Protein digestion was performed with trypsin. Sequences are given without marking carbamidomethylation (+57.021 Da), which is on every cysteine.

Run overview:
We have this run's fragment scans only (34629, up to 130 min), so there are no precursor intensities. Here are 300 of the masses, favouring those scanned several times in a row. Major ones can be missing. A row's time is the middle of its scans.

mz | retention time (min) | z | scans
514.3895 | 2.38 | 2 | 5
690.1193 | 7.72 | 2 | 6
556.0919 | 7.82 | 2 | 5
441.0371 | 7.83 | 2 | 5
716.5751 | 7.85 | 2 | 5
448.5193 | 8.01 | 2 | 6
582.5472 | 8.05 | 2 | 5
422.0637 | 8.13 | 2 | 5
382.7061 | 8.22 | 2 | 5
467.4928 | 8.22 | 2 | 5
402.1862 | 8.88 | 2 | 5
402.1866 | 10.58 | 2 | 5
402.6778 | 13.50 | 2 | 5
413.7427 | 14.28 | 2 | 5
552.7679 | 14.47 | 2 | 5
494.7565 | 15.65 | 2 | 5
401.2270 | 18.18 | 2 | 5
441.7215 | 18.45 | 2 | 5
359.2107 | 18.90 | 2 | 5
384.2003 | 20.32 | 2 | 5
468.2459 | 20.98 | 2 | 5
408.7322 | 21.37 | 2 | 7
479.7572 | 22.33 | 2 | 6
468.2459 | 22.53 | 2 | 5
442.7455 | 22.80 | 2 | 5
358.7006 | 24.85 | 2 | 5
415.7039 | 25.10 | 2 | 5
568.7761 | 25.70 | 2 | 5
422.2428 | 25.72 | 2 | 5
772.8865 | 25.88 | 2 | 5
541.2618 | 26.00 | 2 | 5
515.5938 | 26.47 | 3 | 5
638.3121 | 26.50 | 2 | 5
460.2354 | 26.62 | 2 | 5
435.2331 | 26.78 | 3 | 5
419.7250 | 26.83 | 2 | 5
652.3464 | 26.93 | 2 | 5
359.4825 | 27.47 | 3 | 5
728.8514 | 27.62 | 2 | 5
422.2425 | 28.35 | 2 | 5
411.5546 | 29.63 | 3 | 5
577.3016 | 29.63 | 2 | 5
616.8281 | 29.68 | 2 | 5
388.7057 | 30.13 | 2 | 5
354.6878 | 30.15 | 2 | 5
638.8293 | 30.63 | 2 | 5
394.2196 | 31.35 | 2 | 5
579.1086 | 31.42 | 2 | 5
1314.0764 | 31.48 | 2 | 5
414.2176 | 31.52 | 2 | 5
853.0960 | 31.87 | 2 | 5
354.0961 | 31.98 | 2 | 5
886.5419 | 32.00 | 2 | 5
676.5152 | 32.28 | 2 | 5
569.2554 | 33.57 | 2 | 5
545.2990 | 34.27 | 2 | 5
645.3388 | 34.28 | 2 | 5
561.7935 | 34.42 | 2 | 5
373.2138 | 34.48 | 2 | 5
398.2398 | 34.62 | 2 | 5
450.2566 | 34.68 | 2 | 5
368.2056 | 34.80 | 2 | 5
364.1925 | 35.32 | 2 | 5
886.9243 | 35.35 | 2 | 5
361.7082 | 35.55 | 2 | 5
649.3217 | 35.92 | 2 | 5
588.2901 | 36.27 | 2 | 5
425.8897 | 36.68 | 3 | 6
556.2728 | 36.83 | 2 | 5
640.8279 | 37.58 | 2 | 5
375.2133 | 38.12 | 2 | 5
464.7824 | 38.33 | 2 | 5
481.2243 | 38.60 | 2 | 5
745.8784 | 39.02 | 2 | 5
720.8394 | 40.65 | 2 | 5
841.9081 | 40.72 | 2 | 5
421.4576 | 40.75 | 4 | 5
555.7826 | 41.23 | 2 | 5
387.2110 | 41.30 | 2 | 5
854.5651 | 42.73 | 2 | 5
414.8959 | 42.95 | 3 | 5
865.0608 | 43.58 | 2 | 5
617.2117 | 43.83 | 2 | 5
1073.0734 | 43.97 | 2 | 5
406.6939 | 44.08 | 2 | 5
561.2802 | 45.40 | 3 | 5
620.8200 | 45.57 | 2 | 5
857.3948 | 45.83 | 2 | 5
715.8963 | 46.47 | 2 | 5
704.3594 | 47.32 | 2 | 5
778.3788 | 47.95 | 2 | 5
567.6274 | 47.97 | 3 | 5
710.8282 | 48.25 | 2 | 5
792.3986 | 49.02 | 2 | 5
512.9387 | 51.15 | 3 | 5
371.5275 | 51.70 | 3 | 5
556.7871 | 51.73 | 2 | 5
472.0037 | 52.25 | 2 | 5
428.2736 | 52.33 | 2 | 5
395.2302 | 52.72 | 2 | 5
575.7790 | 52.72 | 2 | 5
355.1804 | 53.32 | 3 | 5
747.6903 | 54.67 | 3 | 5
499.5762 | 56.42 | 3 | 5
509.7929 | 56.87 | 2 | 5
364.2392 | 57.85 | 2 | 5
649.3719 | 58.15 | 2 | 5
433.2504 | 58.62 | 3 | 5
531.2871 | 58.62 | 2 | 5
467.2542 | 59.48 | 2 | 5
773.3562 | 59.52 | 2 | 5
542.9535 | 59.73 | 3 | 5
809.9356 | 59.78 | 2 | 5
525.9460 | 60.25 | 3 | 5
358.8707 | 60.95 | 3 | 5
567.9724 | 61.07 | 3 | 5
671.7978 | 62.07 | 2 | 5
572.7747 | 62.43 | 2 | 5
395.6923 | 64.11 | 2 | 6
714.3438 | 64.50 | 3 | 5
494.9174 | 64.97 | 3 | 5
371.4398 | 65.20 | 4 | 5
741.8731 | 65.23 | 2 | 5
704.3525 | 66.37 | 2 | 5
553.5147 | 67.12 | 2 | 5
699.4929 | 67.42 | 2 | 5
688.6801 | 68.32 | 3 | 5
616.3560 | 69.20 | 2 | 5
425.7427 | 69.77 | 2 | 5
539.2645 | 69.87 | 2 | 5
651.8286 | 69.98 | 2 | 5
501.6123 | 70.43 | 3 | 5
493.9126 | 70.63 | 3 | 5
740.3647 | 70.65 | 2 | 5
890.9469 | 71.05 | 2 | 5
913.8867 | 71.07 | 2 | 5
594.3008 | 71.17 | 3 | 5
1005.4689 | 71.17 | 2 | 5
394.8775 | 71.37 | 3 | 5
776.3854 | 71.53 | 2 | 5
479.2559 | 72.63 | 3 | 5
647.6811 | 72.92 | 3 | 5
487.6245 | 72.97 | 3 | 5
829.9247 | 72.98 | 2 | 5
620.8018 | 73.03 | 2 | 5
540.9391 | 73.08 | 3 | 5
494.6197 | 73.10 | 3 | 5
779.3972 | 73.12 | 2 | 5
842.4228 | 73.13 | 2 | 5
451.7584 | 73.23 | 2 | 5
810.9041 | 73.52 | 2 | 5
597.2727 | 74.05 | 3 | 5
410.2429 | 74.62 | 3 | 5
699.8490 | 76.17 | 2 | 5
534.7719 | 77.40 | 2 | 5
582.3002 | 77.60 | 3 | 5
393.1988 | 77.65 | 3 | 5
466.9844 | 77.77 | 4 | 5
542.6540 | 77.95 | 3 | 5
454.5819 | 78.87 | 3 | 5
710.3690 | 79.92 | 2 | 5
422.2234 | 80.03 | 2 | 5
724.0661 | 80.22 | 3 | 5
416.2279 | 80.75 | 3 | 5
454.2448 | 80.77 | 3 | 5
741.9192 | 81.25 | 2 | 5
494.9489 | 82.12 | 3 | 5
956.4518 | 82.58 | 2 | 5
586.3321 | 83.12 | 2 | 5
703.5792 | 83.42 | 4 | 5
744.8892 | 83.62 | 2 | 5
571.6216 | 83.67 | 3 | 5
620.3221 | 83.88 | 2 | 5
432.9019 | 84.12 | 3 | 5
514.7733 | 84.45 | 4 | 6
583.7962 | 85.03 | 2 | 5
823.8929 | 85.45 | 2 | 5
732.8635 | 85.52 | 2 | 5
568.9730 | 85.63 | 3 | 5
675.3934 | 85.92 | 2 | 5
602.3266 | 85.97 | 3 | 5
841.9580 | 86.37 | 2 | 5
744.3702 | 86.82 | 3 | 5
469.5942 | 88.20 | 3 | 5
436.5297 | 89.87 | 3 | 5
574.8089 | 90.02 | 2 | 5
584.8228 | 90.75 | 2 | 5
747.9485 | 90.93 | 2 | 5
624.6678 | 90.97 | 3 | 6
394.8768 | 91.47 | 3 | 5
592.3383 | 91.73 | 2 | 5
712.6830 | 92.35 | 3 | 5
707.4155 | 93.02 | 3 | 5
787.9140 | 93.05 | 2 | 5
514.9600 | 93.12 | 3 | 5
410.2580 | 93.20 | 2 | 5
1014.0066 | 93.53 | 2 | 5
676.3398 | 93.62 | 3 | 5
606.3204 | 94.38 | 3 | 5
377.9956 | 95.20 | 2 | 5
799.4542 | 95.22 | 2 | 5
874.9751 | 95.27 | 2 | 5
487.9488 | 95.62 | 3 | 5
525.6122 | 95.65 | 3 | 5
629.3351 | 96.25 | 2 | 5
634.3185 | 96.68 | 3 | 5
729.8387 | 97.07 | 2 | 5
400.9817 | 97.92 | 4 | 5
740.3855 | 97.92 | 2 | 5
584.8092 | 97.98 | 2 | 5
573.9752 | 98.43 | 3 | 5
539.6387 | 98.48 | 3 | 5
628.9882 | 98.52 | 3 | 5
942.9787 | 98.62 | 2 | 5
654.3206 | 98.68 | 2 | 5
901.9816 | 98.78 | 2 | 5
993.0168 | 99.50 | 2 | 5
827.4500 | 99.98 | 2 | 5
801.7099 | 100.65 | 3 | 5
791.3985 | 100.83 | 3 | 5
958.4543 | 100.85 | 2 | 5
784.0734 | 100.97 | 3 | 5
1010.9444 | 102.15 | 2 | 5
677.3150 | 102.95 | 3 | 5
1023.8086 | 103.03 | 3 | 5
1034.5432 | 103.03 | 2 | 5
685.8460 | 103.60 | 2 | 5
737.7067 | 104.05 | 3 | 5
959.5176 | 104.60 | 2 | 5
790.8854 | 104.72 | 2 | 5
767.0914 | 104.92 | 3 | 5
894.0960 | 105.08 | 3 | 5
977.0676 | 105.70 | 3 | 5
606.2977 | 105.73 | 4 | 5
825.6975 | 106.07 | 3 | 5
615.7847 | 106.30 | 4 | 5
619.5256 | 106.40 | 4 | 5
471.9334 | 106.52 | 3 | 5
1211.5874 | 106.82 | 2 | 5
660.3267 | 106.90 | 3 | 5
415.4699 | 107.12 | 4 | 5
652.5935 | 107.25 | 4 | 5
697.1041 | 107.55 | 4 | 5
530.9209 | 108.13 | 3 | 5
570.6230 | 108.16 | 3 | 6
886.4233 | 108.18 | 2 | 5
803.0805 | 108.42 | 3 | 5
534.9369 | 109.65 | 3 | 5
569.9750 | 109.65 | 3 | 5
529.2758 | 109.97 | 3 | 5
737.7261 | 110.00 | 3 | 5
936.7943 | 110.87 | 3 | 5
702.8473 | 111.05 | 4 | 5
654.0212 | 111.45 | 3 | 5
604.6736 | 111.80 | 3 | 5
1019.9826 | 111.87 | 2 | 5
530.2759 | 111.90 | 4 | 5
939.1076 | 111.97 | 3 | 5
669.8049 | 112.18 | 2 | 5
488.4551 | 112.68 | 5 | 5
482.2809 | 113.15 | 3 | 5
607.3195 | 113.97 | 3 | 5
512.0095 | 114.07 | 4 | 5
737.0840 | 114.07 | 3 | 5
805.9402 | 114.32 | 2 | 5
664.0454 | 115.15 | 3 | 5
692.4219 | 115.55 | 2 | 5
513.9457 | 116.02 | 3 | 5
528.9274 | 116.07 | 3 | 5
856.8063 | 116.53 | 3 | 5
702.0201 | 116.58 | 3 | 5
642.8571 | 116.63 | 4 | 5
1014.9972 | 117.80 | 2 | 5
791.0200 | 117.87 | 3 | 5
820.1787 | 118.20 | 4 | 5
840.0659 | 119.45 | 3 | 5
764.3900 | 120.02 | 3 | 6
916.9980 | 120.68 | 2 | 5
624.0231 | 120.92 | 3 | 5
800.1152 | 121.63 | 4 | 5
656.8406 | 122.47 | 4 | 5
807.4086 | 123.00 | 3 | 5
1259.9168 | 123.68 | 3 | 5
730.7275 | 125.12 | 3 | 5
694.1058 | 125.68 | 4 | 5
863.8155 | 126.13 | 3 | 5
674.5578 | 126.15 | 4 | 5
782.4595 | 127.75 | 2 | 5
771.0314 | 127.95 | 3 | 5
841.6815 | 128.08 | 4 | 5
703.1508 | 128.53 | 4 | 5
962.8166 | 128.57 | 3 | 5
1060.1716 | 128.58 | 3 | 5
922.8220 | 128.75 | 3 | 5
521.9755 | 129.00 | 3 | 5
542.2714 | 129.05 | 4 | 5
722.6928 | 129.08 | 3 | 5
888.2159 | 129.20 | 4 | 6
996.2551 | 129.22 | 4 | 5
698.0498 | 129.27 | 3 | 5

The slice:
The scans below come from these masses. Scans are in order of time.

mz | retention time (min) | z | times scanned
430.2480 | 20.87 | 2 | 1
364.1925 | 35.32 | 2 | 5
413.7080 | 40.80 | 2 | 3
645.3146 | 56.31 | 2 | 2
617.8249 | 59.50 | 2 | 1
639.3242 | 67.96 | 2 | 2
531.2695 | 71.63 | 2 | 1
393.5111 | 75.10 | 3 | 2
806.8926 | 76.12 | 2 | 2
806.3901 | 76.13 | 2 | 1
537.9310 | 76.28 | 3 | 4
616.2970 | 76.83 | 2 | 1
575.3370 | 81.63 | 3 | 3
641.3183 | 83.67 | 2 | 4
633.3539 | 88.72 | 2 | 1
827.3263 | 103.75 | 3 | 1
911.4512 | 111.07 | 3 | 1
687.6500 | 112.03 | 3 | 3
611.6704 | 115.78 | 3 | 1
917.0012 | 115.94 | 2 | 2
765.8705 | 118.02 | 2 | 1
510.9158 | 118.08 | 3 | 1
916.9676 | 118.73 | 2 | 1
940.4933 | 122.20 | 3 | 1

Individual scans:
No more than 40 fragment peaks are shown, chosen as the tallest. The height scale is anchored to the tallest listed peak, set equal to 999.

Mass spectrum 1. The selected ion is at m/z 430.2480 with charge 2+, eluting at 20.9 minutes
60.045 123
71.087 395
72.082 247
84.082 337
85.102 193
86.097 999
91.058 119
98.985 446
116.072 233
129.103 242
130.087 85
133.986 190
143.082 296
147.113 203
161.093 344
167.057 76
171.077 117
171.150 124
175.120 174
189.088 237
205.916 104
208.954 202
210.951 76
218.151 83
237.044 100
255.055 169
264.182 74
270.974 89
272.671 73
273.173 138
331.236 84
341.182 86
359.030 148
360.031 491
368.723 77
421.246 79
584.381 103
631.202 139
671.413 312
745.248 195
Suggested sequence: STSGPVIAK (95%)
Fragment matches: a_1 = 60.045, immonium V = 72.082, immonium K-NH3 = 84.082, immonium L/I = 86.097, y_1-H2O = 129.103, y_1-NH3 = 130.087, y_1 = 147.113, a_2 = 161.093, b_2-H2O = 171.077, b_2 = 189.088, y_2 = 218.151, y_5^2 = 264.182, y_3 = 331.236, int SGPV = 341.182, parent-H2O^2 = 421.246, y_6 = 584.381, y_7 = 671.413

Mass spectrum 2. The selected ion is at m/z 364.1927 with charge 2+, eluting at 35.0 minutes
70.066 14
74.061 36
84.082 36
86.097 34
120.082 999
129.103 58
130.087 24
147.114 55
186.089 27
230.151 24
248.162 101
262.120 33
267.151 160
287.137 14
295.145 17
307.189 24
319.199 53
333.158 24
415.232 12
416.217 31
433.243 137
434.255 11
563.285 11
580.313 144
Suggested sequence: FGGYVGK (40%) / something unlisted (60%)
Fragment matches: immonium K-NH3 = 84.082, immonium F = 120.082, y_1-H2O = 129.103, y_1-NH3 = 130.087, y_1 = 147.114, b_3 = 262.120, y_6-NH3 = 563.285, y_6 = 580.313

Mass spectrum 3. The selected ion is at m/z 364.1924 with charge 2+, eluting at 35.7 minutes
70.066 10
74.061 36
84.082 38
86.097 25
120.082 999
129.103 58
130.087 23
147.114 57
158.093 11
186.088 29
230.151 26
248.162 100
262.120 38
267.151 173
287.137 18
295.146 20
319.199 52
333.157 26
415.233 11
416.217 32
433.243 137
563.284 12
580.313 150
Suggested sequence: FGGYVGK (30%) / something unlisted (70%)
Fragment matches: immonium K-NH3 = 84.082, immonium F = 120.082, y_1-H2O = 129.103, y_1-NH3 = 130.087, y_1 = 147.114, b_3 = 262.120, y_6-NH3 = 563.284, y_6 = 580.313

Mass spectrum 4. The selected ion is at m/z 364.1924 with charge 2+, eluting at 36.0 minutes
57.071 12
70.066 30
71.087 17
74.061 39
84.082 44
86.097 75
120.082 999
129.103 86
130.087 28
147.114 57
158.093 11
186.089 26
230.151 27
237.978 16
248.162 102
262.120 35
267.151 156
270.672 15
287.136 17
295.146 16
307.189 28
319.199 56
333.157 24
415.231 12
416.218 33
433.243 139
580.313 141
Suggested sequence: unidentified

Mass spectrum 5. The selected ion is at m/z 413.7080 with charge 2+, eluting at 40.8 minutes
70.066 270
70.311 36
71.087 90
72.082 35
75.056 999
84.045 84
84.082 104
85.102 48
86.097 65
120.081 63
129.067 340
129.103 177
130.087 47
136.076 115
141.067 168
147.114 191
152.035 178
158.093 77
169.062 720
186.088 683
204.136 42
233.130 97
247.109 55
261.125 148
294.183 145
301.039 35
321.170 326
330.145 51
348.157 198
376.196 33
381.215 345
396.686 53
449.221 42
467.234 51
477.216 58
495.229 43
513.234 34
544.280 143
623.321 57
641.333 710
Suggested sequence: GQPYSFK (95%)
Fragment matches: immonium P = 70.066, immonium Q-NH3 = 84.045, immonium K-NH3 = 84.082, immonium F = 120.081, y_1-H2O = 129.103, y_1-NH3 = 130.087, immonium Y = 136.076, y_1 = 147.114, a_2 = 158.093, b_2-NH3 = 169.062, b_2 = 186.088, int PY-CO = 233.130, int PY = 261.125, y_2 = 294.183, y_5^2 = 321.170, int PYS-H2O = 330.145, int PYS = 348.157, y_6-H2O^2 = 376.196, y_3 = 381.215, int PYSF = 495.229, y_4 = 544.280, y_5-H2O = 623.321, y_5 = 641.333

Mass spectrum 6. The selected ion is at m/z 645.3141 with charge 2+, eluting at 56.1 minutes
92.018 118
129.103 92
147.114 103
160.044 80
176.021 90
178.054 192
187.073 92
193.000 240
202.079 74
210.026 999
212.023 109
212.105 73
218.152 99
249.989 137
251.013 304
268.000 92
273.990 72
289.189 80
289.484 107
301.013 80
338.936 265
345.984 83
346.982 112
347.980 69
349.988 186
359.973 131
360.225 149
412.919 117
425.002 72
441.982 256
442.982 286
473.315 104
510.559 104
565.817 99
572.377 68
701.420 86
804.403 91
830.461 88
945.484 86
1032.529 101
Suggested sequence: EGASDEEVIAAAK (99%)
Fragment matches: y_1-H2O = 129.103, y_1 = 147.114, b_2 = 187.073, y_2 = 218.152, y_3 = 289.189, y_4 = 360.225, y_5 = 473.315, y_6 = 572.377, y_7 = 701.420, y_8 = 830.461, y_9 = 945.484, y_10 = 1032.529

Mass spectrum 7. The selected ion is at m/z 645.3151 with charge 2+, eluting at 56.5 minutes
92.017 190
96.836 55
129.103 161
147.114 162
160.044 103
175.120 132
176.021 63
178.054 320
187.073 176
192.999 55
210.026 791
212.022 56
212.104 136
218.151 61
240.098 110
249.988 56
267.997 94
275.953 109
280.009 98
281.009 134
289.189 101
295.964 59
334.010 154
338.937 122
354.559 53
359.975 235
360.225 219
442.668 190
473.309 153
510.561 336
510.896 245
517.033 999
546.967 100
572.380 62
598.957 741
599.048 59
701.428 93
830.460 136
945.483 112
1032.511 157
Same precursor as scan 6 and at about the same time. Recurring here: scan 6's y_3, y_4, y_5, y_6, y_7, y_8, y_9 and y_10.
Suggested sequence: EGASDEEVIAAAK (99%)
Fragment matches: y_1-H2O = 129.103, y_1 = 147.114, b_2 = 187.073, y_2 = 218.151, b_3-H2O = 240.098, y_3 = 289.189, y_4 = 360.225, y_5 = 473.309, y_6 = 572.380, y_7 = 701.428, y_8 = 830.460, y_9 = 945.483, y_10 = 1032.511

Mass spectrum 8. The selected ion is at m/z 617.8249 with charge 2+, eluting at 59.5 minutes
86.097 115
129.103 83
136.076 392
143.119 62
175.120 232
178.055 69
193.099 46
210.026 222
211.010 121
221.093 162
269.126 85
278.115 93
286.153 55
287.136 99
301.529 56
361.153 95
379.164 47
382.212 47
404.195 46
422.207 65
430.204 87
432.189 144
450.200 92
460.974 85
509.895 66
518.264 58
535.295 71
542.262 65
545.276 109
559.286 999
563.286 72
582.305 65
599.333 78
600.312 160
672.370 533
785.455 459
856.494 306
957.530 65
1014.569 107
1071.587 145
Suggested sequence: YGGTAIIPASER (50%) / YGGTALIPASER (50%)
Fragment matches (best match): immonium L/I = 86.097, immonium Y = 136.076, y_1 = 175.120, a_2 = 193.099, b_2 = 221.093, b_3 = 278.115, y_2-H2O = 286.153, y_2-NH3 = 287.136, b_4-H2O = 361.153, b_4 = 379.164, a_5 = 422.207, b_5-H2O = 432.189, b_5 = 450.200, y_5-NH3 = 542.262, b_6-H2O = 545.276, y_5 = 559.286, b_6 = 563.286, y_6 = 672.370, y_7 = 785.455, y_8 = 856.494, y_10 = 1014.569, y_11 = 1071.587

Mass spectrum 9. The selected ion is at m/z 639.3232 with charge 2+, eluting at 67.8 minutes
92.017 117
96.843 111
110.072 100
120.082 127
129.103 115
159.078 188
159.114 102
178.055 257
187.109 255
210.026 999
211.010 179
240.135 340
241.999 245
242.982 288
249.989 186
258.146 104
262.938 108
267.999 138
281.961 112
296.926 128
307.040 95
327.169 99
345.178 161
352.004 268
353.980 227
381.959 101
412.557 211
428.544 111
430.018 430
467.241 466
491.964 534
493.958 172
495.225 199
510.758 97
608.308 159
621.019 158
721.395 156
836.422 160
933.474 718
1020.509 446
Suggested sequence: ASVSPDILCTSK (99%)
Fragment matches: y_1-H2O = 129.103, b_2 = 159.078, b_3-H2O = 240.135, b_3 = 258.146, b_4-H2O = 327.169, b_4 = 345.178, y_8^2 = 467.241, y_4 = 495.225, y_9^2 = 510.758, y_5 = 608.308, y_6 = 721.395, y_7 = 836.422, y_8 = 933.474, y_9 = 1020.509

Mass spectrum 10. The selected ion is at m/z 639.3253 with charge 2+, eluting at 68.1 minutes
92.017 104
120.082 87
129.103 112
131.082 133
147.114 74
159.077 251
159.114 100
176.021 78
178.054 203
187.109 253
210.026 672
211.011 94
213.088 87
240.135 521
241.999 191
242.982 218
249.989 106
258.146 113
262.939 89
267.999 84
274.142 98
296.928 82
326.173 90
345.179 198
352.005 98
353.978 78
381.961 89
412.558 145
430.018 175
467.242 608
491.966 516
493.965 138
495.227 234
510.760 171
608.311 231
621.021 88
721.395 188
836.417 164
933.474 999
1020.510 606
The same precursor as scan 9 and at about the same time. The peaks in common include that scan's y_4, y_5, y_6, y_7, y_8, y_8^2, y_9 and y_9^2.
Suggested sequence: ASVSPDILCTSK (99%)
Fragment matches: y_1-H2O = 129.103, a_2 = 131.082, y_1 = 147.114, b_2 = 159.077, int SV-CO = 159.114, int SV = 187.109, int PD = 213.088, b_3-H2O = 240.135, b_3 = 258.146, int SVS = 274.142, int PDI = 326.173, b_4 = 345.179, y_8^2 = 467.242, y_4 = 495.227, y_9^2 = 510.760, y_5 = 608.311, y_6 = 721.395, y_7 = 836.417, y_8 = 933.474, y_9 = 1020.510

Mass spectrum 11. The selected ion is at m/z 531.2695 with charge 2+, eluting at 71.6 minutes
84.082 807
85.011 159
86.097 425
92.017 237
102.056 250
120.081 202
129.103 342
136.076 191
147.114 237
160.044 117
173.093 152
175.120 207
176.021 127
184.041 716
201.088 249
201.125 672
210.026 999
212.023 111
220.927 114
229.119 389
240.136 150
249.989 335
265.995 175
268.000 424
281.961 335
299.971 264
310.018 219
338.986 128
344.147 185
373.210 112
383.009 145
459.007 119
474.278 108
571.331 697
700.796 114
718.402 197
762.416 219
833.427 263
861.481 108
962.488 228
Suggested sequence: VEDFPPMVK (90%)
Fragment matches: immonium K-NH3 = 84.082, immonium E = 102.056, immonium F = 120.081, y_1-H2O = 129.103, y_1 = 147.114, a_2 = 201.125, b_2 = 229.119, b_3 = 344.147, y_4 = 474.278, y_5 = 571.331, y_6 = 718.402, y_7 = 833.427

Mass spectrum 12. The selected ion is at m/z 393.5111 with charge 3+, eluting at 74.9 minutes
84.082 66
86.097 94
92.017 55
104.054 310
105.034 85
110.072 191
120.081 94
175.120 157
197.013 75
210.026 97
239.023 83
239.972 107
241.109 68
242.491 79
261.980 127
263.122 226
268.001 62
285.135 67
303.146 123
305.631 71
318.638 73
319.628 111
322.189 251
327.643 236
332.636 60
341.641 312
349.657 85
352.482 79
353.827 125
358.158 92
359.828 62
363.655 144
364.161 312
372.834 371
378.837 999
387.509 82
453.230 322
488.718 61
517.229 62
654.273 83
Suggested sequence: no confident match

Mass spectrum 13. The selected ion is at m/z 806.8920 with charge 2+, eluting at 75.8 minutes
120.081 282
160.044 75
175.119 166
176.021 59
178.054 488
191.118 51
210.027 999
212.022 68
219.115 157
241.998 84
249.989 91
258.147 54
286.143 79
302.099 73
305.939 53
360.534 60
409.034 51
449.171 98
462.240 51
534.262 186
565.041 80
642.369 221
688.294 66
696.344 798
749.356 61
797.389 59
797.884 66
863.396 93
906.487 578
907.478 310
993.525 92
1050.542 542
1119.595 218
Suggested sequence: FADDLGSPIPHSAER isolated at M+1 (99%)
Fragment matches: immonium F = 120.081, y_1 = 175.119, a_2 = 191.118, b_2 = 219.115, int LGS = 258.147, int DLG = 286.143, int ADD = 302.099, b_4 = 449.171, y_4 = 462.240, b_7-H2O = 688.294, y_6 = 696.344, parent-H2O^2 = 797.389, parent-NH3^2 = 797.884, y_8 = 906.487, y_9 = 993.525, y_10 = 1050.542

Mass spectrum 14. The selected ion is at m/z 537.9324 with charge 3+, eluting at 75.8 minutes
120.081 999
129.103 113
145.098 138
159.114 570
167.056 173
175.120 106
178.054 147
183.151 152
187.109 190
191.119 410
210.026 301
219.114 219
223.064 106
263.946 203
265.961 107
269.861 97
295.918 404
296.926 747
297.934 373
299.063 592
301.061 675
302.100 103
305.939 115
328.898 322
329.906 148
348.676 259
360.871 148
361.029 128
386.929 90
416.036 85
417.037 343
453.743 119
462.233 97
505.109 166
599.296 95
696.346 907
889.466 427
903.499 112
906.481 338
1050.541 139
Suggested sequence: FADDLGSPIPHSAER (99%)
Fragment matches: immonium F = 120.081, y_1 = 175.120, a_2 = 191.119, b_2 = 219.114, int ADD = 302.100, y_6^2 = 348.676, y_8^2 = 453.743, y_4 = 462.233, y_5 = 599.296, y_6 = 696.346, y_8 = 906.481, y_10 = 1050.541

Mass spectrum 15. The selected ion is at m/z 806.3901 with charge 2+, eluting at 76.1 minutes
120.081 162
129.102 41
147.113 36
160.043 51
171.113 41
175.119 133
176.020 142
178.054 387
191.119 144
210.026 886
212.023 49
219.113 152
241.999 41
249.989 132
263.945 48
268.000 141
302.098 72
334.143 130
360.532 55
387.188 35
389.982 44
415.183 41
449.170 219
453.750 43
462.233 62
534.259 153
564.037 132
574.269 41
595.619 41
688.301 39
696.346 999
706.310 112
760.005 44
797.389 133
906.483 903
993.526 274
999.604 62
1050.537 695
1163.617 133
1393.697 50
The same neutral mass as scan 14, at another charge and at about the same time. Recurring here: scan 14's b_2, y_1, y_4, y_6, y_8, y_8^2 and y_10.
Suggested sequence: FADDLGSPIPHSAER (99%)
Fragment matches: immonium F = 120.081, int LG = 171.113, y_1 = 175.119, a_2 = 191.119, b_2 = 219.113, int ADD = 302.098, b_3 = 334.143, int ADDL = 415.183, b_4 = 449.170, y_8^2 = 453.750, y_4 = 462.233, b_7-H2O = 688.301, y_6 = 696.346, b_7 = 706.310, parent-H2O^2 = 797.389, y_8 = 906.483, y_9 = 993.526, y_10 = 1050.537, y_11 = 1163.617, y_13 = 1393.697

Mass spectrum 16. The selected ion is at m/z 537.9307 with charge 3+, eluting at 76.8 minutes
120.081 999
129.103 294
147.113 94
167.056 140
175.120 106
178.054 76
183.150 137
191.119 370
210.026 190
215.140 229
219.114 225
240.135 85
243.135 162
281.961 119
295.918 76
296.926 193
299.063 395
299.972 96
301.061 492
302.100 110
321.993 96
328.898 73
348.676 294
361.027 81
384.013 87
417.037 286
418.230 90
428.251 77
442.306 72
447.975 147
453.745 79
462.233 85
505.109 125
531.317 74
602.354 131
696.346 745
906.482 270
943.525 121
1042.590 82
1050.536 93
The same neutral mass as scan 15, in a different charge state. Shared peaks include that scan's b_2, y_1, y_4, y_6, y_8, y_8^2 and y_10.
Suggested sequence: FADDLGSPIPHSAER (90%)
Fragment matches: immonium F = 120.081, y_1 = 175.120, a_2 = 191.119, b_2 = 219.114, int ADD = 302.100, y_6^2 = 348.676, y_8^2 = 453.745, y_4 = 462.233, y_6 = 696.346, y_8 = 906.482, y_10 = 1050.536
Probable co-eluting peptide: LEAEKVAAAQALAAEK, 3+, precursor 538.30. Ions: y_1 = 147.113, b_2 = 243.135, y_4 = 418.230, y_5 = 531.317, y_6 = 602.354, y_10 = 943.525, y_11 = 1042.590

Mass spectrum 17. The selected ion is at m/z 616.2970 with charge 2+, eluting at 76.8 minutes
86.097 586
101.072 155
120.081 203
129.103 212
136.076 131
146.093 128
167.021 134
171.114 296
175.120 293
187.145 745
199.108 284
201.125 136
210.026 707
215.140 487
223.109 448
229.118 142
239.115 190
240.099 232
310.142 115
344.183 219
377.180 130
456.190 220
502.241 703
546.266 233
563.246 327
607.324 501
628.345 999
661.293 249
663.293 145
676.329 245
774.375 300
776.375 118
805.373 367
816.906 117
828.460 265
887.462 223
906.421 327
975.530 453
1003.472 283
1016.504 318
Suggested sequence: LDPTELADSDR (90%)
Fragment matches: immonium L/I = 86.097, y_1 = 175.120, a_2 = 201.125, b_2 = 229.118, y_3 = 377.180, y_9^2 = 502.241, y_5 = 563.246, y_6 = 676.329, y_7 = 805.373, y_8 = 906.421, y_9 = 1003.472
Probable co-eluting peptide: TLELLDNGAER, 2+, precursor 615.82. Ions: b_2 = 215.140, b_3 = 344.183, y_5 = 546.266, y_6 = 661.293, y_7 = 774.375, y_8 = 887.462, y_9 = 1016.504

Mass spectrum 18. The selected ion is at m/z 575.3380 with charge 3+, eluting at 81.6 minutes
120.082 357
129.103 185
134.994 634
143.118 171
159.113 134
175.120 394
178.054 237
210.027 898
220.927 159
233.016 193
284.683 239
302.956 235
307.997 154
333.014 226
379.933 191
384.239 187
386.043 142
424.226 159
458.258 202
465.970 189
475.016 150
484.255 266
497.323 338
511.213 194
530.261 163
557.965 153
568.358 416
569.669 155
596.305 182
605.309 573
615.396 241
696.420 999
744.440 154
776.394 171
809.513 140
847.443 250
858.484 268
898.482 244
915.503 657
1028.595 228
Suggested sequence: RQVIAQIGNENVVKR (99%)
Fragment matches: y_1 = 175.120, b_5^2 = 284.683, b_3 = 384.239, y_8^2 = 458.258, b_4 = 497.323, b_5 = 568.358, parent-NH3^3 = 569.669, y_5 = 615.396, b_6 = 696.420, y_6 = 744.440, b_7 = 809.513, y_7 = 858.484, y_8-NH3 = 898.482, y_8 = 915.503, y_9 = 1028.595

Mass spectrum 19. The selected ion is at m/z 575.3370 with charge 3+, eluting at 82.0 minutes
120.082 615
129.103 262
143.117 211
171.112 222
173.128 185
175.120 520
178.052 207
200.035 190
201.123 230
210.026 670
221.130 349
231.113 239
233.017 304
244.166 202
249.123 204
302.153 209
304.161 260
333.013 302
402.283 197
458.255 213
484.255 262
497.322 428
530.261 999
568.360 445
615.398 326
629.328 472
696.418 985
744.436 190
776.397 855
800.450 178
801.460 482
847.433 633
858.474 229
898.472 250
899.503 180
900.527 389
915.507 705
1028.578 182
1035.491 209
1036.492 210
Same precursor as scan 18 and at about the same time. Shared peaks include scan 18's b_6, y_1, y_5, y_6, y_7, y_8, y_8^2 and y_9.
Suggested sequence: RQVIAQIGNENVVKR (99%)
Fragment matches: y_1 = 175.120, y_3 = 402.283, y_8^2 = 458.255, b_4 = 497.322, b_5 = 568.360, y_5 = 615.398, b_6 = 696.418, y_6 = 744.436, y_7 = 858.474, y_8-NH3 = 898.472, y_8 = 915.507, y_9 = 1028.578

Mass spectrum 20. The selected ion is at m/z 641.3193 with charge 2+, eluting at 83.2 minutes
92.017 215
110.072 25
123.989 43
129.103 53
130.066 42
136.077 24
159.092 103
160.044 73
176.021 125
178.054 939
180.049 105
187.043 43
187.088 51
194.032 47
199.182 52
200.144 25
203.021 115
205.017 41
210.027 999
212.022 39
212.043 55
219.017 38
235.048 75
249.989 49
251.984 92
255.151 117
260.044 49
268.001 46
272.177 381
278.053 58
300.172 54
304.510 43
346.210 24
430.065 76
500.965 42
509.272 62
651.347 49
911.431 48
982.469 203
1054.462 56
Suggested sequence: WIAEMAAYQAK (99%)
Fragment matches: y_1-H2O = 129.103, immonium Y = 136.077, immonium W = 159.092, a_2 = 272.177, b_2 = 300.172, y_3 = 346.210, y_4 = 509.272, y_6 = 651.347, y_8 = 911.431, y_9 = 982.469

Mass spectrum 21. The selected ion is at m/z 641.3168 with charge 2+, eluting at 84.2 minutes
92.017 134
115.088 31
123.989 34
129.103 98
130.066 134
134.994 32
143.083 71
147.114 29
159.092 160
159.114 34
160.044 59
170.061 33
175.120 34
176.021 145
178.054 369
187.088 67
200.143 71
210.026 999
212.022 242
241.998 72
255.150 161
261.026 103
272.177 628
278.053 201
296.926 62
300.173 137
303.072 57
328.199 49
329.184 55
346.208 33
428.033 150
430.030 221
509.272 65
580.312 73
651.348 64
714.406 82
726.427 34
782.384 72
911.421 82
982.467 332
Same precursor as scan 20. Recurring here: scan 20's b_2, y_3, y_4, y_6, y_8 and y_9.
Suggested sequence: WIAEMAAYQAK (99%)
Fragment matches: y_1-H2O = 129.103, y_1 = 147.114, immonium W = 159.092, a_2 = 272.177, b_2 = 300.173, y_3-H2O = 328.199, y_3-NH3 = 329.184, y_3 = 346.208, y_4 = 509.272, y_5 = 580.312, y_6 = 651.348, y_7 = 782.384, y_8 = 911.421, y_9 = 982.467

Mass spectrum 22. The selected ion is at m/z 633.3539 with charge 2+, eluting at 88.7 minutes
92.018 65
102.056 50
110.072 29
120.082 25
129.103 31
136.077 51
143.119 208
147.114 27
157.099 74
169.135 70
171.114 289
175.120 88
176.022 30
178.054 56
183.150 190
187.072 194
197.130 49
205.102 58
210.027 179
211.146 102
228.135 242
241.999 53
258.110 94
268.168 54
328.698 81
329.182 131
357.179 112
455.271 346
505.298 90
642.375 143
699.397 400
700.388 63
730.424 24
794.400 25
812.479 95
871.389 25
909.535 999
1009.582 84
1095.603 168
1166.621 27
Suggested sequence: VAGEPIGPIAWR (99%)
Fragment matches: immonium E = 102.056, a_2 = 143.119, b_2 = 171.114, y_1 = 175.120, int PI-CO = 183.150, int GE = 187.072, int PI = 211.146, b_3 = 228.135, int AGE = 258.110, int PIG = 268.168, a_4 = 329.182, b_4 = 357.179, y_8^2 = 455.271, y_5 = 642.375, y_6 = 699.397, y_7 = 812.479, y_8 = 909.535, y_10 = 1095.603

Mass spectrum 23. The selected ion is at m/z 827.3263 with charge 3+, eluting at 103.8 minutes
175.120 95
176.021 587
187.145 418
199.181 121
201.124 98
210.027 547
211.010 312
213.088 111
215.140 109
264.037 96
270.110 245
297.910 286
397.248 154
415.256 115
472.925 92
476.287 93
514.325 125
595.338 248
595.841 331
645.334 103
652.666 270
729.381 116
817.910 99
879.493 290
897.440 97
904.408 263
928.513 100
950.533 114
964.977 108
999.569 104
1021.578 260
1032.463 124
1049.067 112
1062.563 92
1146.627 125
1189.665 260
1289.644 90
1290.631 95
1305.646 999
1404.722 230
Suggested sequence: unknown

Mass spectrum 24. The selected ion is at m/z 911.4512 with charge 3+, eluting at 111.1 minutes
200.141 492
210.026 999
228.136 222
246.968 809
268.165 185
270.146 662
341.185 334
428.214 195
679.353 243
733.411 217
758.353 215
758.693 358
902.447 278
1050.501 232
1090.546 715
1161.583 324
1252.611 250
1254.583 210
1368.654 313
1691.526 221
Suggested sequence: no confident match

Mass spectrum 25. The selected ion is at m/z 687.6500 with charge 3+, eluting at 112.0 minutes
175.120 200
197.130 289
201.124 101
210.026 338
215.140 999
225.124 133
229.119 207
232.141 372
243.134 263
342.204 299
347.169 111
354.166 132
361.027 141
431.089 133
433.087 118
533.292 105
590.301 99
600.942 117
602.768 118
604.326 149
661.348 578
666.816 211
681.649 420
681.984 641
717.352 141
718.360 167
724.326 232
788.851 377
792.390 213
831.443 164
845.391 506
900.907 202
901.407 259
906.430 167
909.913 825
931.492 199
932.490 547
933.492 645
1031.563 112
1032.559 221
Suggested sequence: unassigned

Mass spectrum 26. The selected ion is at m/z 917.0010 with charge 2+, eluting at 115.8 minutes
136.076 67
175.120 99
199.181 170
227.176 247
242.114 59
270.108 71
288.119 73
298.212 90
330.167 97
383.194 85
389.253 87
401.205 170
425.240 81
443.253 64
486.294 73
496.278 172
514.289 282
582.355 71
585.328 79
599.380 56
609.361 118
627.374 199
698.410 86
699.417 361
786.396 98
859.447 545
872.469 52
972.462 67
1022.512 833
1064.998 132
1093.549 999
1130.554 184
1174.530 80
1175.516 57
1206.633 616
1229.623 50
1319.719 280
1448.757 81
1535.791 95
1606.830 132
Suggested sequence: ILASELLAYCPNVTLR (99%)
Fragment matches: immonium Y = 136.076, y_1 = 175.120, a_2 = 199.181, b_2 = 227.176, int ASE-H2O = 270.108, int ASE = 288.119, b_3 = 298.212, int SEL = 330.167, y_3 = 389.253, int LASE = 401.205, int SELL = 443.253, a_5 = 486.294, b_5-H2O = 496.278, b_5 = 514.289, a_6 = 599.380, b_6-H2O = 609.361, b_6 = 627.374, y_6 = 699.417, y_7 = 859.447, y_8 = 1022.512, y_9 = 1093.549, y_10 = 1206.633, y_11 = 1319.719, y_12 = 1448.757, y_13 = 1535.791, y_14 = 1606.830

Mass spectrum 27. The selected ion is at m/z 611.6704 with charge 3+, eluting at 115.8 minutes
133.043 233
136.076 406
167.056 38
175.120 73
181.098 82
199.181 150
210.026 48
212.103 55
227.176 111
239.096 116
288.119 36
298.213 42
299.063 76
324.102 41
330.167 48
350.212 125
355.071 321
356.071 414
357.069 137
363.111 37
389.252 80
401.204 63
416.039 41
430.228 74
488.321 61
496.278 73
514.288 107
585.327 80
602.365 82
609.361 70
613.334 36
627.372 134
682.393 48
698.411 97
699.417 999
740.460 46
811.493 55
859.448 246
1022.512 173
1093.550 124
The same neutral mass as scan 26, at another charge and at about the same time. Shared peaks include scan 26's b_5, b_6, y_1, y_3, y_6, y_7, y_8 and y_9.
Suggested sequence: ILASELLAYCPNVTLR (99%)
Fragment matches: immonium C(cam) = 133.043, immonium Y = 136.076, y_1 = 175.120, a_2 = 199.181, int PN = 212.103, b_2 = 227.176, int ASE = 288.119, b_3 = 298.213, int YC = 324.102, int SEL = 330.167, y_6^2 = 350.212, y_3 = 389.252, int LASE = 401.204, y_7^2 = 430.228, y_4 = 488.321, b_5-H2O = 496.278, b_5 = 514.288, y_5 = 602.365, b_6-H2O = 609.361, b_6 = 627.372, y_6-NH3 = 682.393, y_6 = 699.417, b_7 = 740.460, b_8 = 811.493, y_7 = 859.448, y_8 = 1022.512, y_9 = 1093.550

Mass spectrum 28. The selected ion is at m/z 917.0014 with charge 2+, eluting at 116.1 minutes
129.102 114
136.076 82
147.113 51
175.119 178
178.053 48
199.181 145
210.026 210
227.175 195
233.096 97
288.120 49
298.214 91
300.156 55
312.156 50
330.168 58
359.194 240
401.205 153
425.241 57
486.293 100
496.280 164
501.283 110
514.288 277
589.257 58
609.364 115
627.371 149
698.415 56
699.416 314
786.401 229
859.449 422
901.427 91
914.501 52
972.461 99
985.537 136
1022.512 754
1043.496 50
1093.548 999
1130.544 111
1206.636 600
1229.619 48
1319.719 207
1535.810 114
Same precursor as scan 26 and at about the same time. Recurring here: scan 26's b_6, y_1, y_6, y_7, y_8, y_9, y_10 and y_11.
Suggested sequence: ILASELLAYCPNVTLR (99%)
Fragment matches: immonium Y = 136.076, y_1 = 175.119, a_2 = 199.181, b_2 = 227.175, int ASE = 288.120, b_3 = 298.214, int SEL-H2O = 312.156, int SEL = 330.168, int LASE = 401.205, a_5 = 486.293, b_5-H2O = 496.280, b_5 = 514.288, b_6-H2O = 609.364, b_6 = 627.371, y_6 = 699.416, y_7 = 859.449, y_8 = 1022.512, y_9 = 1093.548, y_10 = 1206.636, y_11 = 1319.719

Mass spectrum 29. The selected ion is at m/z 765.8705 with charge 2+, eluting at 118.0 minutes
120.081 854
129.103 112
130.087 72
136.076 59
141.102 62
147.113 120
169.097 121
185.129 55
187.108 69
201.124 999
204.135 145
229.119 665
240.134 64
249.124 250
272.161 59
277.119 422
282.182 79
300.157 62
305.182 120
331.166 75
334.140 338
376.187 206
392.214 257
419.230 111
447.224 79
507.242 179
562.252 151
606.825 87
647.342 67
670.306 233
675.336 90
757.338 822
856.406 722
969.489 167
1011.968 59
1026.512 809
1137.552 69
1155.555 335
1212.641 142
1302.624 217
Suggested sequence: DIFEGLVSYDSTGK (99%)
Fragment matches: immonium F = 120.081, y_1-H2O = 129.103, y_1-NH3 = 130.087, immonium Y = 136.076, y_1 = 147.113, y_2-NH3 = 187.108, a_2 = 201.124, y_2 = 204.135, b_2 = 229.119, int FE-CO = 249.124, int FE = 277.119, int EGL = 300.157, y_3 = 305.182, int FEG = 334.140, b_3 = 376.187, y_4 = 392.214, int IFEG = 447.224, y_5 = 507.242, b_5 = 562.252, a_6 = 647.342, y_6 = 670.306, b_6 = 675.336, y_7 = 757.338, y_8 = 856.406, y_9 = 969.489, y_10 = 1026.512, y_11-H2O = 1137.552, y_11 = 1155.555, y_12 = 1302.624

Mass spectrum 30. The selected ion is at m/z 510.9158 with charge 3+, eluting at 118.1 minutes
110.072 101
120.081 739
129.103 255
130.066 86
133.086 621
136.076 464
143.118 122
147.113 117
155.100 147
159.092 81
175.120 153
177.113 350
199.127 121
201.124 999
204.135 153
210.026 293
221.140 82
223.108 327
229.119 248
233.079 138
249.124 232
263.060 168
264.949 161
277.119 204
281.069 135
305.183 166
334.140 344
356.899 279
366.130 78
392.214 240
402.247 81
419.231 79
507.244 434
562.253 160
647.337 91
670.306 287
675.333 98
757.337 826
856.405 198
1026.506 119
The same neutral mass as scan 29, at another charge and at about the same time. The peaks in common include scan 29's y_2, y_3, y_4, y_5, y_6, y_7, y_8 and y_10.
Suggested sequence: DIFEGLVSYDSTGK (99%)
Fragment matches: immonium F = 120.081, y_1-H2O = 129.103, immonium Y = 136.076, y_1 = 147.113, a_2 = 201.124, y_2 = 204.135, b_2 = 229.119, int FE-CO = 249.124, int FE = 277.119, y_3 = 305.183, int FEG = 334.140, int SYD = 366.130, y_4 = 392.214, y_5 = 507.244, b_5 = 562.253, a_6 = 647.337, y_6 = 670.306, b_6 = 675.333, y_7 = 757.337, y_8 = 856.405, y_10 = 1026.506

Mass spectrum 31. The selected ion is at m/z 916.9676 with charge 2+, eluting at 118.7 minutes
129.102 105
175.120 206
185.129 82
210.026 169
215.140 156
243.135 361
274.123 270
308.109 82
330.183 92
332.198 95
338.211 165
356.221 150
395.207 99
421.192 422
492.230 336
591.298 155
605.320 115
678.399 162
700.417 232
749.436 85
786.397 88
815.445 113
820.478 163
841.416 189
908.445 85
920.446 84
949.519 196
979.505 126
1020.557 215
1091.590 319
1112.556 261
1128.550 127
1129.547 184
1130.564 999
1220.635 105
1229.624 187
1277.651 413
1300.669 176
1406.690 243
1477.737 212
Suggested sequence: ELLAEGEAAEAAGLLGYR (90%)
Fragment matches: y_1 = 175.120, int LA = 185.129, a_2 = 215.140, b_2 = 243.135, b_3-H2O = 338.211, b_3 = 356.221, y_3 = 395.207, y_6 = 678.399, y_7 = 749.436, y_8 = 820.478, y_9 = 949.519, y_10 = 1020.557, y_11 = 1091.590, y_12 = 1220.635, y_13 = 1277.651, y_14 = 1406.690, y_15 = 1477.737

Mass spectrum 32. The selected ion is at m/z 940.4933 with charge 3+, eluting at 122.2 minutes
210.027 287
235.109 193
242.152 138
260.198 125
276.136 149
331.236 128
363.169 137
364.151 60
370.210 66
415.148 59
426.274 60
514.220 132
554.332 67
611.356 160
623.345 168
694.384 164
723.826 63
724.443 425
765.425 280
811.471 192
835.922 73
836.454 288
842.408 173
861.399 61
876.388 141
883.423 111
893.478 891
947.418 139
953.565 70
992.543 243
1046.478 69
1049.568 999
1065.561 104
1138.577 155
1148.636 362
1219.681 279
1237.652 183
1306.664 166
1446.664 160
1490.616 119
Suggested sequence: AILQGAGISPDDVSFQAVGVGAAAYEALK isolated at M+1 (99%)
Fragment matches: int SF = 235.109, int LQ = 242.152, y_2 = 260.198, int FQ = 276.136, y_3 = 331.236, int SFQ = 363.169, int AYE = 364.151, int LQGA = 370.210, int SPDD = 415.148, b_4 = 426.274, int PDDVS = 514.220, b_6 = 554.332, b_7 = 611.356, y_5 = 623.345, y_6 = 694.384, b_8 = 724.443, y_7 = 765.425, b_9 = 811.471, y_8 = 836.454, y_9 = 893.478, y_10 = 992.543, y_11 = 1049.568, b_12 = 1138.577, y_12 = 1148.636, y_13 = 1219.681, b_13 = 1237.652, b_14-H2O = 1306.664

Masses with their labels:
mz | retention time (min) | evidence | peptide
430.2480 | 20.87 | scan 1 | STSGPVIAK
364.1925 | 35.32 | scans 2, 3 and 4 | FGGYVGK (only a guess)
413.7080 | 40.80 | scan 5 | GQPYSFK
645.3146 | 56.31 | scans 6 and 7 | EGASDEEVIAAAK
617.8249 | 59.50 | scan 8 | YGGTAIIPASER (I or L uncertain)
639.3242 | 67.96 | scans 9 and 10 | ASVSPDILCTSK
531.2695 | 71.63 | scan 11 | VEDFPPMVK
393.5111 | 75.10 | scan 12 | not assigned
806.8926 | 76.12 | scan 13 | FADDLGSPIPHSAER isolated at M+1
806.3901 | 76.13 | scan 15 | FADDLGSPIPHSAER
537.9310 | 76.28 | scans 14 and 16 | FADDLGSPIPHSAER
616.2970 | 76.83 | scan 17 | LDPTELADSDR
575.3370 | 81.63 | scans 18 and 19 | RQVIAQIGNENVVKR
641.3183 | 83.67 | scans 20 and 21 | WIAEMAAYQAK
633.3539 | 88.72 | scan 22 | VAGEPIGPIAWR
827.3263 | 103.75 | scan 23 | not assigned
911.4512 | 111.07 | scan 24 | not assigned
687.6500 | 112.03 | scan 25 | not assigned
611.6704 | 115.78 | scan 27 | ILASELLAYCPNVTLR
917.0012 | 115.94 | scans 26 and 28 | ILASELLAYCPNVTLR
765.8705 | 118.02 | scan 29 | DIFEGLVSYDSTGK
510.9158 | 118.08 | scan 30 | DIFEGLVSYDSTGK
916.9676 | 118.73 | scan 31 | ELLAEGEAAEAAGLLGYR
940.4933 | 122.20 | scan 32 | AILQGAGISPDDVSFQAVGVGAAAYEALK isolated at M+1